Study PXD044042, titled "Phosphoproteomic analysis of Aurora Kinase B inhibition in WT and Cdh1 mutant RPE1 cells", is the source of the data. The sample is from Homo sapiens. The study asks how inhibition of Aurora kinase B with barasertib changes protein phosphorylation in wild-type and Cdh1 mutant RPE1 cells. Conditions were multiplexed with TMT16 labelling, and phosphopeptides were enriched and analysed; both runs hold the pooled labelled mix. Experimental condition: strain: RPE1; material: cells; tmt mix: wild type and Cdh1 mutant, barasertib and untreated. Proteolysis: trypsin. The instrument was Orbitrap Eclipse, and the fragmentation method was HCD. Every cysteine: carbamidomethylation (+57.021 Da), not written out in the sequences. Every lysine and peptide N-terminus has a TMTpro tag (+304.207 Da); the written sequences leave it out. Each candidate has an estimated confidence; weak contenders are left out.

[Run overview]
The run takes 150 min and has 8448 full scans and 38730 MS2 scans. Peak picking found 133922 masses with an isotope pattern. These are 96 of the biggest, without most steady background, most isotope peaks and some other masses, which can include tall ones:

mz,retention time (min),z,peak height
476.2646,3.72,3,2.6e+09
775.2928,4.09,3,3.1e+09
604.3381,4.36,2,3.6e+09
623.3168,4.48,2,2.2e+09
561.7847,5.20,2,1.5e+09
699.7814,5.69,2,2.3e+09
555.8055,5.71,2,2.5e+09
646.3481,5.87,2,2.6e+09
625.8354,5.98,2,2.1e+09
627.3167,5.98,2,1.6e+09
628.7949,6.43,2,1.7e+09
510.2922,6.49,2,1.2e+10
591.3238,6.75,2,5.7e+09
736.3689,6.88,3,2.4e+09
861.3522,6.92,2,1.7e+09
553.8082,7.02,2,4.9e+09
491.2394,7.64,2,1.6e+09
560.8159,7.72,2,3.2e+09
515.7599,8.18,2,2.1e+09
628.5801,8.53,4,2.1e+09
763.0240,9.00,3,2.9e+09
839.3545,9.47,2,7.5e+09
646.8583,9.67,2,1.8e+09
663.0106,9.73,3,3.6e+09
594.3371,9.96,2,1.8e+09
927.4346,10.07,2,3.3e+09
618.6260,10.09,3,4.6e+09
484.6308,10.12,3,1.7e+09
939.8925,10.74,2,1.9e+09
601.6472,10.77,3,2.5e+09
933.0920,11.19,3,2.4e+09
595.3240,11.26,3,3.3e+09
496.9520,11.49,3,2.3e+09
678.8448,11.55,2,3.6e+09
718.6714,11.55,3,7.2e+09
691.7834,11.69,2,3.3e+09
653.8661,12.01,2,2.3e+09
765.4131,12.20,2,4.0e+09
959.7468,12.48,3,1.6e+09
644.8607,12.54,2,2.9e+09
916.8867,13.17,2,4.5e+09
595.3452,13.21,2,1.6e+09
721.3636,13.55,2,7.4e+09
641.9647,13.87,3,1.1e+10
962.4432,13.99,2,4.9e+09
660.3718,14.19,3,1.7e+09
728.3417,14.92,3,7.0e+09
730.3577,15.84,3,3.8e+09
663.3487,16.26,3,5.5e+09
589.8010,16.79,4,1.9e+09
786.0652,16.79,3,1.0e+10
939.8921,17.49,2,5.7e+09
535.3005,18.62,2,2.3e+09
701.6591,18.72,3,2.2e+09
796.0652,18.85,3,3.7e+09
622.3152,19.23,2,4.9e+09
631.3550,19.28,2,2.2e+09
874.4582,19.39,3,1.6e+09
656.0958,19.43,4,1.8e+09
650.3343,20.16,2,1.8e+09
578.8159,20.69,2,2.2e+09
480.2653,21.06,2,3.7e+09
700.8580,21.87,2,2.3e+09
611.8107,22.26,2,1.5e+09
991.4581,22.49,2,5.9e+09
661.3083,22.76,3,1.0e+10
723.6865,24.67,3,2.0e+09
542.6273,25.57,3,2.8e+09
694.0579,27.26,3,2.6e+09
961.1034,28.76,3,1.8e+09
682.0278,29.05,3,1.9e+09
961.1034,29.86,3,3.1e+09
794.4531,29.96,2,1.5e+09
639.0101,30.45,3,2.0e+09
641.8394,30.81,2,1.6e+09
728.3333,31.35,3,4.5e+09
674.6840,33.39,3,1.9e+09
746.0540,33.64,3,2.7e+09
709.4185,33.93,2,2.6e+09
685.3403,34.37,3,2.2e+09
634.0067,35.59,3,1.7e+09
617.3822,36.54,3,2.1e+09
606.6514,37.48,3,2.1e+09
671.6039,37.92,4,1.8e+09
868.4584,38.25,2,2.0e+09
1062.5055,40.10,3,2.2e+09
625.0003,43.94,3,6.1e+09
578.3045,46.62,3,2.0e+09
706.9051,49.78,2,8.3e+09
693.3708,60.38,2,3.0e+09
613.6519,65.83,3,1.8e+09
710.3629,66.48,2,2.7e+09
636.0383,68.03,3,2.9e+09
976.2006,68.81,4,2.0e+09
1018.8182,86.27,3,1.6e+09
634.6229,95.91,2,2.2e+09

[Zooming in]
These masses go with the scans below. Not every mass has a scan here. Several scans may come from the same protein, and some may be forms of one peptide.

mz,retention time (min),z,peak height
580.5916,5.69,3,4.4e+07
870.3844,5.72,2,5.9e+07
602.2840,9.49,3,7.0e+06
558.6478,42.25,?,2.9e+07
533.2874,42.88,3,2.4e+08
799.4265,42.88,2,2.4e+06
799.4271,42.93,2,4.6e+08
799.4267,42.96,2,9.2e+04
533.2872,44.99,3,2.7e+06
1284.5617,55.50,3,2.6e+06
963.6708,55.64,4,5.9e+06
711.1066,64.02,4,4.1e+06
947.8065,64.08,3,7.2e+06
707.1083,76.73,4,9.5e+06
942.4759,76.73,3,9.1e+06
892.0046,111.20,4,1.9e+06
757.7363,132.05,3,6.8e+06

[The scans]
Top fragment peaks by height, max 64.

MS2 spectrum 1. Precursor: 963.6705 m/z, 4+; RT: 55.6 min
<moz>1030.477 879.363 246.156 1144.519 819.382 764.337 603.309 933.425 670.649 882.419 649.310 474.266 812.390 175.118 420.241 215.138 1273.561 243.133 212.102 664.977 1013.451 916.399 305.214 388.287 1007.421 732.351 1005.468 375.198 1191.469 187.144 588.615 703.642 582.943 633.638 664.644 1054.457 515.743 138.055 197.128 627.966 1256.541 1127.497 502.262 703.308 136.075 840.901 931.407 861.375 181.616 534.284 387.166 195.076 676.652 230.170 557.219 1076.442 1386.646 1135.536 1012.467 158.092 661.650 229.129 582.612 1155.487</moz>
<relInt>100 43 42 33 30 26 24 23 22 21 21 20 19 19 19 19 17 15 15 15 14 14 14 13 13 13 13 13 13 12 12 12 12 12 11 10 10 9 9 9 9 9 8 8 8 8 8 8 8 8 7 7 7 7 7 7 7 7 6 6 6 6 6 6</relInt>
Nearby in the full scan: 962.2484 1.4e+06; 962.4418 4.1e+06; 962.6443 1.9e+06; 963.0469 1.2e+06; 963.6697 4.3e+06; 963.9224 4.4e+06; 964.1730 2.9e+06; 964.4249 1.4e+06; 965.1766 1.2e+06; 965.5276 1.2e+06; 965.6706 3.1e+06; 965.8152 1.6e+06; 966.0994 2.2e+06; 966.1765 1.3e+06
Proposed peptide: DNDDDQS(ph)DKGT(ph)YTIELENPNSEEVEAR - likely, 70%; DNDDDQS(ph)DKGTYT(ph)IELENPNSEEVEAR - unlikely, 15%; DNDDDQS(ph)DKGTY(ph)TIELENPNSEEVEAR - unlikely, 10%
Explained peaks, assuming the first:
* 136.08 = immonium Y
* 158.09 = y1-NH3
* 175.12 = y1
* 187.14 = int. TI-CO
* 197.13 = int. TI-H2O
* 212.10 = int. NP
* 215.14 = int. TI
* 229.13 = y2-NH3
* 243.13 = int. IE
* 246.16 = y2
* 305.21 = intact tag
* 375.20 = y3
* 420.24 = b1
* 474.27 = y4
* 515.74 = y9²⁺
* 534.28 = b2
* 557.22 = int. PNSEE
* 603.31 = y5
* 649.31 = b3
* 732.35 = y6
* 764.34 = b4
* 812.39 = b9-H3PO4²⁺
* 819.38 = y7
* 840.90 = b10-H3PO4²⁺
* 861.38 = b9²⁺
* 879.36 = b5
* 916.40 = y8-NH3
* 931.41 = b11-H3PO4²⁺
* 933.43 = y8
* 1007.42 = b6
* 1012.47 = y9-H2O
* 1013.45 = y9-NH3
* 1030.48 = y9
* 1076.44 = b7-H3PO4
* 1127.50 = y10-NH3
* 1144.52 = y10
* 1191.47 = b8-H3PO4
* 1256.54 = y11-NH3
* 1273.56 = y11
* 1386.65 = y12

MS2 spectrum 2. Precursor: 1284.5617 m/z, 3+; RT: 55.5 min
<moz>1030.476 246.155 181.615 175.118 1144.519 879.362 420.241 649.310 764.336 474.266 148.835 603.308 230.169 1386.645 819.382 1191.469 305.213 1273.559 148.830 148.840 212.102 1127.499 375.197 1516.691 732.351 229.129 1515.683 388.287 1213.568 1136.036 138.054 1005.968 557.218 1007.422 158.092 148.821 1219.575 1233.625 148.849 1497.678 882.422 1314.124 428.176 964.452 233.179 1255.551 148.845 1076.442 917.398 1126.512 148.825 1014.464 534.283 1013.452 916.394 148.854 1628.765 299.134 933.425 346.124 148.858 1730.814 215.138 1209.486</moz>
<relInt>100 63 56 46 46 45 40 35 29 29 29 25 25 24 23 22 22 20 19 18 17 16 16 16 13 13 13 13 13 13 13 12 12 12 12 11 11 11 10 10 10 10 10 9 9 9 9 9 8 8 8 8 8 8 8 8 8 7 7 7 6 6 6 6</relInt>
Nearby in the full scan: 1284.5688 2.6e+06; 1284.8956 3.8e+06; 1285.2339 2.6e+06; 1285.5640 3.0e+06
Proposed peptide: DNDDDQSDKGT(ph)YT(ph)IELENPNSEEVEAR - unlikely, 20%; DNDDDQSDKGT(ph)Y(ph)TIELENPNSEEVEAR - unlikely, 20%; DNDDDQSDKGTY(ph)T(ph)IELENPNSEEVEAR - unlikely, 20%; DNDDDQS(ph)DKGT(ph)YTIELENPNSEEVEAR - unlikely, 15%
Explained peaks, assuming the first:
* 158.09 = y1-NH3
* 175.12 = y1
* 212.10 = int. NP
* 229.13 = y2-NH3
* 246.16 = y2
* 299.13 = int. PNS
* 305.21 = intact tag
* 346.12 = int. SEE
* 375.20 = y3
* 420.24 = b1
* 428.18 = int. PNSE
* 474.27 = y4
* 534.28 = b2
* 557.22 = int. PNSEE
* 603.31 = y5
* 649.31 = b3
* 732.35 = y6
* 764.34 = b4
* 819.38 = y7
* 879.36 = b5
* 916.39 = y8-NH3
* 917.40 = y8-NH3 isotope
* 933.43 = y8
* 1007.42 = b6
* 1013.45 = y9-NH3
* 1014.46 = y9-NH3 isotope
* 1030.48 = y9
* 1076.44 = b7-H2O
* 1126.51 = y10-H2O
* 1127.50 = y10-NH3
* 1144.52 = y10
* 1191.47 = b8-H2O
* 1209.49 = b8
* 1255.55 = y11-H2O
* 1273.56 = y11
* 1386.65 = y12
* 1497.68 = y13-H2O
* 1515.68 = y13
* 1516.69 = y13 isotope
* 1628.77 = y14

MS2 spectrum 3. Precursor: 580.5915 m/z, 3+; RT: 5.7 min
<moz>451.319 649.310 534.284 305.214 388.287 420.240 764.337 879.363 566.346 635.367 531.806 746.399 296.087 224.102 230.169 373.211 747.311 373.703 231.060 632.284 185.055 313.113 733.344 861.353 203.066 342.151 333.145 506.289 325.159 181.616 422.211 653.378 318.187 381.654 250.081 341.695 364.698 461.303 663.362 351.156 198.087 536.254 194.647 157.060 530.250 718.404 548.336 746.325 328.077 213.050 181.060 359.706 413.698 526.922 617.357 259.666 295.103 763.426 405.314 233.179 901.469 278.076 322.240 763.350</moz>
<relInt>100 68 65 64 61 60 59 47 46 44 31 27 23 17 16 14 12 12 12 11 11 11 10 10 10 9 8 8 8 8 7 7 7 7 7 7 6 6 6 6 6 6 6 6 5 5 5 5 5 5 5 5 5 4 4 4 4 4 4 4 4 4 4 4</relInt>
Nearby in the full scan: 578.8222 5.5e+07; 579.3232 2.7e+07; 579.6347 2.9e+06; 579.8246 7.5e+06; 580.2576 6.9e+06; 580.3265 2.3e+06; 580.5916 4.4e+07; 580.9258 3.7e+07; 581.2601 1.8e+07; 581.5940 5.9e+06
Proposed peptide: DNDDDQS(ph)DK - confident, 99%
Explained peaks:
* 203.07 = int. DD-CO
* 231.06 = int. DD
* 305.21 = intact tag
* 318.19 = y3-H3PO4²⁺
* 420.24 = b1
* 451.32 = y1
* 506.29 = a2
* 534.28 = b2
* 548.34 = y2-H2O
* 566.35 = y2
* 632.28 = b3-NH3
* 635.37 = y3-H3PO4
* 649.31 = b3
* 733.34 = y3
* 746.33 = b4-H2O
* 747.31 = b4-NH3
* 763.43 = y4-H3PO4
* 764.34 = b4
* 861.35 = b5-H2O
* 879.36 = b5

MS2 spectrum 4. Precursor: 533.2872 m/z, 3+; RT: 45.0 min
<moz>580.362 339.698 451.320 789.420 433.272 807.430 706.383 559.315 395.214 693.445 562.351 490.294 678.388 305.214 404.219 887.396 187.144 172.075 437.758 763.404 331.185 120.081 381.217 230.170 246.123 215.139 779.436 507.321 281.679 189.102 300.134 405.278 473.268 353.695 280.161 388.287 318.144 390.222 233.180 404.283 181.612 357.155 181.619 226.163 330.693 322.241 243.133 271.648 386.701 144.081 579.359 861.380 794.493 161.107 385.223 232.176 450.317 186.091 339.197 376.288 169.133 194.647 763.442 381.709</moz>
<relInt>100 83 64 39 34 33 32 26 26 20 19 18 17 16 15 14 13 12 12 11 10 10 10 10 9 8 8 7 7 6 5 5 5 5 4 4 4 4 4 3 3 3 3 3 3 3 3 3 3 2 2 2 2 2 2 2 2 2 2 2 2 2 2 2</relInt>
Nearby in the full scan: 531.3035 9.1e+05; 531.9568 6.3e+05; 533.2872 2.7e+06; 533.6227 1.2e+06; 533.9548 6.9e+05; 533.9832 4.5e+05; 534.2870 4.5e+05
Proposed peptide: QGS(ph)FTIEK - confident, 99%
Explained peaks:
* 120.08 = immonium F
* 187.14 = int. TI-CO
* 215.14 = int. TI
* 226.16 = y1²⁺
* 243.13 = int. IE
* 281.68 = y2-H2O²⁺
* 305.21 = intact tag
* 405.28 = a1
* 433.27 = b1
* 451.32 = y1
* 473.27 = b2-NH3
* 490.29 = b2
* 559.32 = b3-H3PO4
* 562.35 = y2-H2O
* 580.36 = y2
* 693.45 = y3
* 706.38 = b4-H3PO4
* 794.49 = y4
* 807.43 = b5-H3PO4
* 887.40 = b5-H2O

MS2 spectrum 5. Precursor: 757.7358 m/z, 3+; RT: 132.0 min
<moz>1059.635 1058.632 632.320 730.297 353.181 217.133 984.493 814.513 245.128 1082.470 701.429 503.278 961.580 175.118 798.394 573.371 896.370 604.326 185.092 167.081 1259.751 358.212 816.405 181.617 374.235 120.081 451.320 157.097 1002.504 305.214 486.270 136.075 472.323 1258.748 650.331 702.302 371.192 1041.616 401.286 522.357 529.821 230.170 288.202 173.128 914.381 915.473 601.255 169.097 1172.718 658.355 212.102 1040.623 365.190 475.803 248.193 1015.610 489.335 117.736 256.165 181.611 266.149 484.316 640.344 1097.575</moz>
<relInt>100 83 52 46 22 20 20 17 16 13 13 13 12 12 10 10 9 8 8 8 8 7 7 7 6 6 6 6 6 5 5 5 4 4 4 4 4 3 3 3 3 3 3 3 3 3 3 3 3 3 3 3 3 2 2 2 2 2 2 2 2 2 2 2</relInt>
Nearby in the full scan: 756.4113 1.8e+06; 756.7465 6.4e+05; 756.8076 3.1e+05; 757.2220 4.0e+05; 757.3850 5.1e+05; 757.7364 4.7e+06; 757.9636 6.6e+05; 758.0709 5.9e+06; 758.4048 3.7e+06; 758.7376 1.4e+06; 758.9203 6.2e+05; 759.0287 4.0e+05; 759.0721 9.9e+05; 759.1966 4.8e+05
Proposed peptide: S(ph)EEPSVSIPFLQTALLR - confident, 99%
Explained peaks:
* 120.08 = immonium F
* 157.10 = int. PS-CO
* 167.08 = int. PS-H2O
* 175.12 = y1
* 185.09 = int. PS
* 217.13 = int. PF-CO
* 245.13 = int. PF
* 288.20 = y2
* 305.21 = intact tag
* 358.21 = int. IPF
* 371.19 = int. PSVS
* 401.29 = y3
* 472.32 = y4
* 486.27 = int. PFLQ
* 503.28 = b2-H3PO4
* 529.82 = y9²⁺
* 573.37 = y5
* 601.26 = b2
* 632.32 = b3-H3PO4
* 658.36 = int. PFLQTA
* 701.43 = y6
* 702.30 = a3
* 730.30 = b3
* 814.51 = y7
* 816.41 = b5-H3PO4
* 896.37 = b5-H2O
* 914.38 = b5
* 915.47 = b6-H3PO4
* 961.58 = y8
* 1002.50 = b7-H3PO4
* 1040.62 = y9-H2O
* 1041.62 = y9-NH3
* 1058.63 = y9
* 1059.64 = y9 isotope
* 1082.47 = b7-H2O
* 1258.75 = y11

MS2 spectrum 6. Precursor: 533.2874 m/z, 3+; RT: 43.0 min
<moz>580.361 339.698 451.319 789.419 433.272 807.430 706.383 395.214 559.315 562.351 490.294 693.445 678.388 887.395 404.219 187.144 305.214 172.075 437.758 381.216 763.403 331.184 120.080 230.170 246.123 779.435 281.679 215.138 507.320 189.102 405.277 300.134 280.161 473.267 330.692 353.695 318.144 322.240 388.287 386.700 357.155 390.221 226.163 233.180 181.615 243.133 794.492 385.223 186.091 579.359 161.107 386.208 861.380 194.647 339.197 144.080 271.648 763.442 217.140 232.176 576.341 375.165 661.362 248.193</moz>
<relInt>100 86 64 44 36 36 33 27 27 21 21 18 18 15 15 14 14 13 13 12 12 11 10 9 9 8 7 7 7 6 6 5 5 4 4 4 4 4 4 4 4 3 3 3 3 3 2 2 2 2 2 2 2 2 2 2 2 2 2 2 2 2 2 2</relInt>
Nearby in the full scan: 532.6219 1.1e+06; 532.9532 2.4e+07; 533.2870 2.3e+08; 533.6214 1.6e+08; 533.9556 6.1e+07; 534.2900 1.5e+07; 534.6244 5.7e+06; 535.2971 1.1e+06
Same precursor as scan 4, but 2 min earlier. The peaks in common include scan 4's b1, b2, y1, y1²⁺, y2, y3 and y4.
Proposed peptide: QGS(ph)FTIEK - confident, 99%
Explained peaks:
* 120.08 = immonium F
* 187.14 = int. TI-CO
* 215.14 = int. TI
* 226.16 = y1²⁺
* 243.13 = int. IE
* 281.68 = y2-H2O²⁺
* 305.21 = intact tag
* 405.28 = a1
* 433.27 = b1
* 451.32 = y1
* 473.27 = b2-NH3
* 490.29 = b2
* 559.32 = b3-H3PO4
* 562.35 = y2-H2O
* 580.36 = y2
* 693.45 = y3
* 706.38 = b4-H3PO4
* 794.49 = y4
* 807.43 = b5-H3PO4
* 887.40 = b5-H2O

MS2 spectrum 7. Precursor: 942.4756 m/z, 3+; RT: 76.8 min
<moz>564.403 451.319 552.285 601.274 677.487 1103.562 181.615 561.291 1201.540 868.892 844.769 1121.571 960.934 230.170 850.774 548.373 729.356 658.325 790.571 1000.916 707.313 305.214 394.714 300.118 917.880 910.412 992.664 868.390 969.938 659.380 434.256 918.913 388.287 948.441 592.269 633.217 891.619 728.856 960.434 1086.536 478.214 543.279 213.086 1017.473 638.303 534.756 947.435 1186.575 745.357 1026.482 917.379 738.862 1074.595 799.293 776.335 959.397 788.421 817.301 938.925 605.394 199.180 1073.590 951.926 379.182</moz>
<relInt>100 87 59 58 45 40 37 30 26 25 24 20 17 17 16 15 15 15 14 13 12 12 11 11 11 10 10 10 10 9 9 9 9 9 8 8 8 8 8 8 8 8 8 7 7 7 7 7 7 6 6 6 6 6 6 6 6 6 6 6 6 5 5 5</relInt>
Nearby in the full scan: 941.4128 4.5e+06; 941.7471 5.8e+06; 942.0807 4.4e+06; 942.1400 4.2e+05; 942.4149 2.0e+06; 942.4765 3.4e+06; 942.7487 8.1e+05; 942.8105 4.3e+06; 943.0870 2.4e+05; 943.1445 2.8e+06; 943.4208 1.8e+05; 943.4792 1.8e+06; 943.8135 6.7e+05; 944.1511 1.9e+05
Proposed peptide: ERS(ph)ESLDPDSSMDTTLILK - probable, 95%
Explained peaks:
* 213.09 = int. DP
* 300.12 = int. PDS
* 305.21 = intact tag
* 379.18 = b3²⁺
* 394.71 = b4-H3PO4²⁺
* 434.26 = b1
* 451.32 = y1
* 478.21 = b5-H2O²⁺
* 534.76 = b6-H2O²⁺
* 552.29 = b7-H3PO4²⁺
* 564.40 = y2
* 592.27 = b7-H2O²⁺
* 601.27 = b7²⁺
* 633.22 = int. PDSSMD
* 658.33 = b9-H3PO4²⁺
* 659.38 = b3-H3PO4
* 677.49 = y3
* 707.31 = b9²⁺
* 729.36 = a3
* 745.36 = b11-H3PO4²⁺
* 788.42 = b4-H3PO4
* 790.57 = y4
* 868.39 = b4-H2O
* 891.62 = y5
* 917.38 = b13²⁺
* 917.88 = b13²⁺ isotope
* 918.91 = b14-H3PO4²⁺
* 959.40 = b14-NH3²⁺
* 992.66 = y6
* 1103.56 = b7-H3PO4
* 1201.54 = b7

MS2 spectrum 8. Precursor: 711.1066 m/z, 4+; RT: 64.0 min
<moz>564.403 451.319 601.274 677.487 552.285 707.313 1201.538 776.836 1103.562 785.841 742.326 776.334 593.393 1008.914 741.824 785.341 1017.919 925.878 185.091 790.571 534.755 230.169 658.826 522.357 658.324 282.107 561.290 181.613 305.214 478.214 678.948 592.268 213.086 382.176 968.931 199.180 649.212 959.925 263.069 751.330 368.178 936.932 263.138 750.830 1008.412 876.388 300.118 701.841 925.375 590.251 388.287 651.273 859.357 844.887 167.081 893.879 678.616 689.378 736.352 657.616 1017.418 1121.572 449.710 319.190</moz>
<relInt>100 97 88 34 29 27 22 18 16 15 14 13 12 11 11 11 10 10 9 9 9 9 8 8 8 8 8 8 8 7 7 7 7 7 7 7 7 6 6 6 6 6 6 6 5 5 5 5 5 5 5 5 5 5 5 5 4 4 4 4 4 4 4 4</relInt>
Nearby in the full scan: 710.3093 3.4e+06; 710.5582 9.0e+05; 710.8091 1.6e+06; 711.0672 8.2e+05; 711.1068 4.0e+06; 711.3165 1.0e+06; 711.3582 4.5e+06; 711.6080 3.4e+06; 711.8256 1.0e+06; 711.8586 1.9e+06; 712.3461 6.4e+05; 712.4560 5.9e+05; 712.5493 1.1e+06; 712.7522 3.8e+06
Against scan 7, this peptide measures about 15.99 Da heavier. Recurring here: scan 7's b7, b7²⁺, b9²⁺, y1, y2, y3 and y4. Shifted by that mass, divided by the ion's charge: that scan's b13²⁺ to 925.38.
Proposed peptide: ERSES(ph)LDPDSSM(ox)DTTLILK - possible, 60%; ERS(ph)ESLDPDSSM(ox)DTTLILK - unlikely, 30%
Explained peaks, assuming the first:
* 185.09 = int. DP-CO
* 213.09 = int. DP
* 263.07 = int. M(ox)D
* 282.11 = int. PDS-H2O
* 300.12 = int. PDS
* 305.21 = intact tag
* 451.32 = y1
* 478.21 = b5-H2O²⁺
* 534.76 = b6-H2O²⁺
* 552.29 = b7-H3PO4²⁺
* 564.40 = y2
* 592.27 = b7-H2O²⁺
* 601.27 = b7²⁺
* 649.21 = int. PDSSM(ox)D
* 658.32 = b9-H3PO4²⁺
* 658.83 = b9-H3PO4²⁺ isotope
* 677.49 = y3
* 701.84 = b10-H3PO4²⁺
* 707.31 = b9²⁺
* 741.82 = b10-H2O²⁺
* 742.33 = b10-H2O²⁺ isotope
* 750.83 = b10²⁺
* 751.33 = b10²⁺ isotope
* 785.34 = b11-H2O²⁺
* 785.84 = b11-H2O²⁺ isotope
* 790.57 = y4
* 859.36 = b12-NH3²⁺
* 876.39 = b13-H3PO4²⁺
* 925.38 = b13²⁺
* 925.88 = b13²⁺ isotope
* 1017.42 = b15-H2O²⁺
* 1017.92 = b15-NH3²⁺
* 1103.56 = b7-H3PO4
* 1201.54 = b7

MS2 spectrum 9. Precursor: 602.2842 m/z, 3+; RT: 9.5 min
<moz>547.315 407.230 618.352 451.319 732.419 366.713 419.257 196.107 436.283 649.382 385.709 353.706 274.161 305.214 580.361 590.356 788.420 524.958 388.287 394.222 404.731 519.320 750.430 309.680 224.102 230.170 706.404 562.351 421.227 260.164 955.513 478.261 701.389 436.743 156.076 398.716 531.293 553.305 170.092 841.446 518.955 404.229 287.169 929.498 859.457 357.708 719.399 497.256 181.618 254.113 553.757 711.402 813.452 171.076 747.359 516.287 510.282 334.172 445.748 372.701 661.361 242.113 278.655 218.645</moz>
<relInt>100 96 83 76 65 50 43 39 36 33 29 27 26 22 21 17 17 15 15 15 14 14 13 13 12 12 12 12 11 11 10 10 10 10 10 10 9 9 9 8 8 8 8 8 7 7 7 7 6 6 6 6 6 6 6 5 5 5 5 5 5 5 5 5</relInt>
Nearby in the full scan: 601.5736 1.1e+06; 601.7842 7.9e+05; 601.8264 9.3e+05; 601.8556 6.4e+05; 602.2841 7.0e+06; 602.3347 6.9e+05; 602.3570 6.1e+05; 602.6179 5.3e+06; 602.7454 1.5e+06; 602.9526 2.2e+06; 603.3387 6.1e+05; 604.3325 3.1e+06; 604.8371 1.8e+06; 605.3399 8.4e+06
Proposed peptide: NQATS(ph)ATS(ph)EK - probable, 95%
Explained peaks:
* 305.21 = intact tag
* 419.26 = b1
* 451.32 = y1
* 519.32 = a2
* 547.32 = b2
* 562.35 = y2-H2O
* 580.36 = y2
* 590.36 = a3
* 618.35 = b3
* 649.38 = y3-H3PO4
* 701.39 = b4-H2O
* 719.40 = b4
* 747.36 = y3
* 750.43 = y4-H3PO4
* 788.42 = b5-H3PO4
* 859.46 = b6-H3PO4

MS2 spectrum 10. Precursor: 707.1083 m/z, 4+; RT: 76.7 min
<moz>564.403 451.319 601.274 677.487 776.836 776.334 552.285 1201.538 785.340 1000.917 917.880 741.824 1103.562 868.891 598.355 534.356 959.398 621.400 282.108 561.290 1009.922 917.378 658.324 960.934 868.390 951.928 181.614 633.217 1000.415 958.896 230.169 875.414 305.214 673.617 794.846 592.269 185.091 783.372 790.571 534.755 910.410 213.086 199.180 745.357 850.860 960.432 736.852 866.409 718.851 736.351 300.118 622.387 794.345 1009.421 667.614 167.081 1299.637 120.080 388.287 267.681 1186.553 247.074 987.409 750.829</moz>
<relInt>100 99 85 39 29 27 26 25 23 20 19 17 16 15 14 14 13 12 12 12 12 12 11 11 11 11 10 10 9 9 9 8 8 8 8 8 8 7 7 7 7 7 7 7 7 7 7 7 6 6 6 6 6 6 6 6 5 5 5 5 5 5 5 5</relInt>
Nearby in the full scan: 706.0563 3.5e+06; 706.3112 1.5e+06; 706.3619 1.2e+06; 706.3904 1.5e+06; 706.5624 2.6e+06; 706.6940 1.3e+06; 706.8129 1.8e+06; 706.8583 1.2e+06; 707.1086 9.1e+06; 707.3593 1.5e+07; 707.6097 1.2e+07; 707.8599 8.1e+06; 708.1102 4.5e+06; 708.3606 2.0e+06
Same neutral mass as scan 7, at another charge and at about the same time. A modification may sit on another residue here, which would move the fragments between the two sites. Recurring here: scan 7's b7, b7²⁺, b13²⁺, y1, y2, y3 and y4.
Proposed peptide: ERSES(ph)LDPDSSMDTTLILK - likely, 70%; ERS(ph)ESLDPDSSMDTTLILK - unlikely, 30%
Explained peaks, assuming the first:
* 185.09 = int. DP-CO
* 213.09 = int. DP
* 247.07 = int. MD
* 282.11 = int. PDS-H2O
* 300.12 = int. PDS
* 305.21 = intact tag
* 451.32 = y1
* 534.76 = b6-H2O²⁺
* 552.29 = b7-H3PO4²⁺
* 564.40 = y2
* 592.27 = b7-H2O²⁺
* 601.27 = b7²⁺
* 633.22 = int. PDSSMD
* 658.32 = b9-H3PO4²⁺
* 677.49 = y3
* 741.82 = b10-H2O²⁺
* 745.36 = b11-H3PO4²⁺
* 750.83 = b10²⁺
* 785.34 = b11-H2O²⁺
* 790.57 = y4
* 794.35 = b11²⁺
* 794.85 = b11²⁺ isotope
* 850.86 = b12-H2O²⁺
* 868.39 = b13-H3PO4²⁺
* 868.89 = b13-H3PO4²⁺ isotope
* 917.38 = b13²⁺
* 917.88 = b13²⁺ isotope
* 958.90 = b14-H2O²⁺
* 959.40 = b14-NH3²⁺
* 1009.42 = b15-H2O²⁺
* 1009.92 = b15-NH3²⁺
* 1103.56 = b7-H3PO4
* 1201.54 = b7

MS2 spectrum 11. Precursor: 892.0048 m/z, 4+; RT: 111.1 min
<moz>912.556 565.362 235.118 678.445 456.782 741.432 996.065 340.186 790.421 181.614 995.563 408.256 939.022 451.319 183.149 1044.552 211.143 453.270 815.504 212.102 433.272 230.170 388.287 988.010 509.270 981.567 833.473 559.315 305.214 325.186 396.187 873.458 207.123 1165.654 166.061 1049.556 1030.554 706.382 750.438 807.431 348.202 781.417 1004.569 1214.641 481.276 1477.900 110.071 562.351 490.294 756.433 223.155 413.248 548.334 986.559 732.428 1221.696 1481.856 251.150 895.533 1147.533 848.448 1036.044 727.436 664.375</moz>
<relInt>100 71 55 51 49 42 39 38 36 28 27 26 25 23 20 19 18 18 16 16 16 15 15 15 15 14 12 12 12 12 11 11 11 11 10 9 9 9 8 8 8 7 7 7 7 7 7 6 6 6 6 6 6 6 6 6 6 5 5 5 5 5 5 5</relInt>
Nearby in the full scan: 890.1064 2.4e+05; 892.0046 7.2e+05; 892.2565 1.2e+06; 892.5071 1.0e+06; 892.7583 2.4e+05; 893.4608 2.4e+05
Against scan 6, the neutral mass is about 1967.15 Da heavier. The peaks in common include scan 6's b1, b2 and y1.
Proposed peptide: QGS(ph)FTIEKPSPNIPIELIPHINK - probable, 95%
Explained peaks:
* 110.07 = immonium H
* 183.15 = int. IP-CO
* 207.12 = int. PH-CO
* 211.14 = int. IP
* 212.10 = int. PN
* 223.16 = int. HI-CO
* 235.12 = int. PH
* 251.15 = int. HI
* 305.21 = intact tag
* 325.19 = int. PNI
* 340.19 = int. PIE
* 348.20 = int. IPH
* 396.19 = int. PSPN
* 408.26 = y4²⁺
* 433.27 = b1
* 451.32 = y1
* 453.27 = int. IPIE
* 456.78 = y5²⁺
* 490.29 = b2
* 509.27 = int. PSPNI
* 548.33 = y2-NH3
* 559.32 = b3-H3PO4
* 562.35 = int. EK
* 565.36 = y2
* 678.45 = y3
* 706.38 = b4-H3PO4
* 741.43 = b8-H3PO4²⁺
* 781.42 = b8-H2O²⁺
* 790.42 = b8²⁺
* 807.43 = b5-H3PO4
* 815.50 = y4
* 833.47 = b10-H3PO4²⁺
* 873.46 = b10-H2O²⁺
* 895.53 = y5-NH3
* 912.56 = y5
* 939.02 = b12-H3PO4²⁺
* 988.01 = b12²⁺
* 995.56 = b13-H3PO4²⁺
* 996.07 = b13-H3PO4²⁺ isotope
* 1036.04 = b13-NH3²⁺
* 1044.55 = b13²⁺
* 1049.56 = b7-H3PO4
* 1147.53 = b7
* 1221.70 = b17-H3PO4²⁺
* 1477.90 = y10
* 1481.86 = b8-H3PO4

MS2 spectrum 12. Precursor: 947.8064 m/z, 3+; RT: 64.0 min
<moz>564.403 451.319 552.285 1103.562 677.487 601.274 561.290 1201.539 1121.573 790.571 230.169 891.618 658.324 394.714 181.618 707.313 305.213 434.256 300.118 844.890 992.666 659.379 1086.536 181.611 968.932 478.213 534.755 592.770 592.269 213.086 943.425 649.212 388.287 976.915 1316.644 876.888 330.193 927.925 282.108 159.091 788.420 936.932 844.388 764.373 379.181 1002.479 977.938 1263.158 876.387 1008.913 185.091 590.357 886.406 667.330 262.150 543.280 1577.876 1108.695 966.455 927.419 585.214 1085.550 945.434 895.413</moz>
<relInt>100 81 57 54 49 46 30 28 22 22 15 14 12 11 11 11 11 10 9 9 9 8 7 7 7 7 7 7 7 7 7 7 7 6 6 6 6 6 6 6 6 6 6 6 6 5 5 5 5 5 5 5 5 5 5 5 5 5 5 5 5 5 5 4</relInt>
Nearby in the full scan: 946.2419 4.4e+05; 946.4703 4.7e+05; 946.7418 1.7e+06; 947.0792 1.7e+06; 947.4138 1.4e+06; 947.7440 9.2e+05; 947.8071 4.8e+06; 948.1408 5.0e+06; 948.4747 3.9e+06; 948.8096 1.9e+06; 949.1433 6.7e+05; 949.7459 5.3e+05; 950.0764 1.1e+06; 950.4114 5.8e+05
Compared with scan 7, the neutral mass is about 15.99 Da heavier. Recurring here: that scan's b7²⁺, b9²⁺, y1, y2, y3, y4, y5 and y6.
Proposed peptide: ERS(ph)ESLDPDSSM(ox)DTTLILK - confident, 99%
Explained peaks:
* 185.09 = int. DP-CO
* 213.09 = int. DP
* 282.11 = int. PDS-H2O
* 300.12 = int. PDS
* 305.21 = intact tag
* 330.19 = b3-H3PO4²⁺
* 379.18 = b3²⁺
* 394.71 = b4-H3PO4²⁺
* 434.26 = b1
* 451.32 = y1
* 478.21 = b5-H2O²⁺
* 534.76 = b6-H2O²⁺
* 552.29 = b7-H3PO4²⁺
* 564.40 = y2
* 590.36 = b2
* 592.27 = b7-H2O²⁺
* 592.77 = b7-H2O²⁺ isotope
* 601.27 = b7²⁺
* 649.21 = int. PDSSM(ox)D
* 658.32 = b9-H3PO4²⁺
* 659.38 = b3-H3PO4
* 677.49 = y3
* 707.31 = b9²⁺
* 788.42 = b4-H3PO4
* 790.57 = y4
* 876.39 = b13-H3PO4²⁺
* 876.89 = b13-H3PO4²⁺ isotope
* 891.62 = y5
* 992.67 = y6
* 1103.56 = b7-H3PO4
* 1201.54 = b7

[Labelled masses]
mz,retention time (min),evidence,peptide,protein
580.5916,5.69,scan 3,DNDDDQS(ph)DK,CEP170
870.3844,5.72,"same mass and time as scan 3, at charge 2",DNDDDQS(ph)DK,CEP170
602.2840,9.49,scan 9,NQATS(ph)ATS(ph)EK,CEP170
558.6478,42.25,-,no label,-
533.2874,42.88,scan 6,QGS(ph)FTIEK,CEP170
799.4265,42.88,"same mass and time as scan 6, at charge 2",QGS(ph)FTIEK,CEP170
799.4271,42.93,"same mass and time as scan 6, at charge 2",QGS(ph)FTIEK,CEP170
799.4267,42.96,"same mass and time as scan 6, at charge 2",QGS(ph)FTIEK,CEP170
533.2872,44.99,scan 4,QGS(ph)FTIEK,CEP170
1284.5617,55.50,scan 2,DNDDDQSDKGT(ph)YT(ph)IELENPNSEEVEAR (only a guess),"CEP170, if the peptide is right"
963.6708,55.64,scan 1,DNDDDQS(ph)DKGT(ph)YTIELENPNSEEVEAR (site uncertain),CEP170
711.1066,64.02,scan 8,ERSES(ph)LDPDSSM(ox)DTTLILK (site uncertain),CEP170
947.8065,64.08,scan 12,ERS(ph)ESLDPDSSM(ox)DTTLILK,CEP170
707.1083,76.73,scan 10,ERSES(ph)LDPDSSMDTTLILK (site uncertain),CEP170
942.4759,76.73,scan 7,ERS(ph)ESLDPDSSMDTTLILK,CEP170
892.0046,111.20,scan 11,QGS(ph)FTIEKPSPNIPIELIPHINK,CEP170
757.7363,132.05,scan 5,S(ph)EEPSVSIPFLQTALLR,CEP170

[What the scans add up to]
- Scans 1, 3, 4, 5, 6, 7, 8, 9, 10, 11 and 12: 7 peptides of Centrosomal protein of 170 kDa (CEP170, Q5SW79). These scans cover residues 446-462, 481-517, 836-858 and 877-895 of its 1584 residues. Scan 2 may belong here too.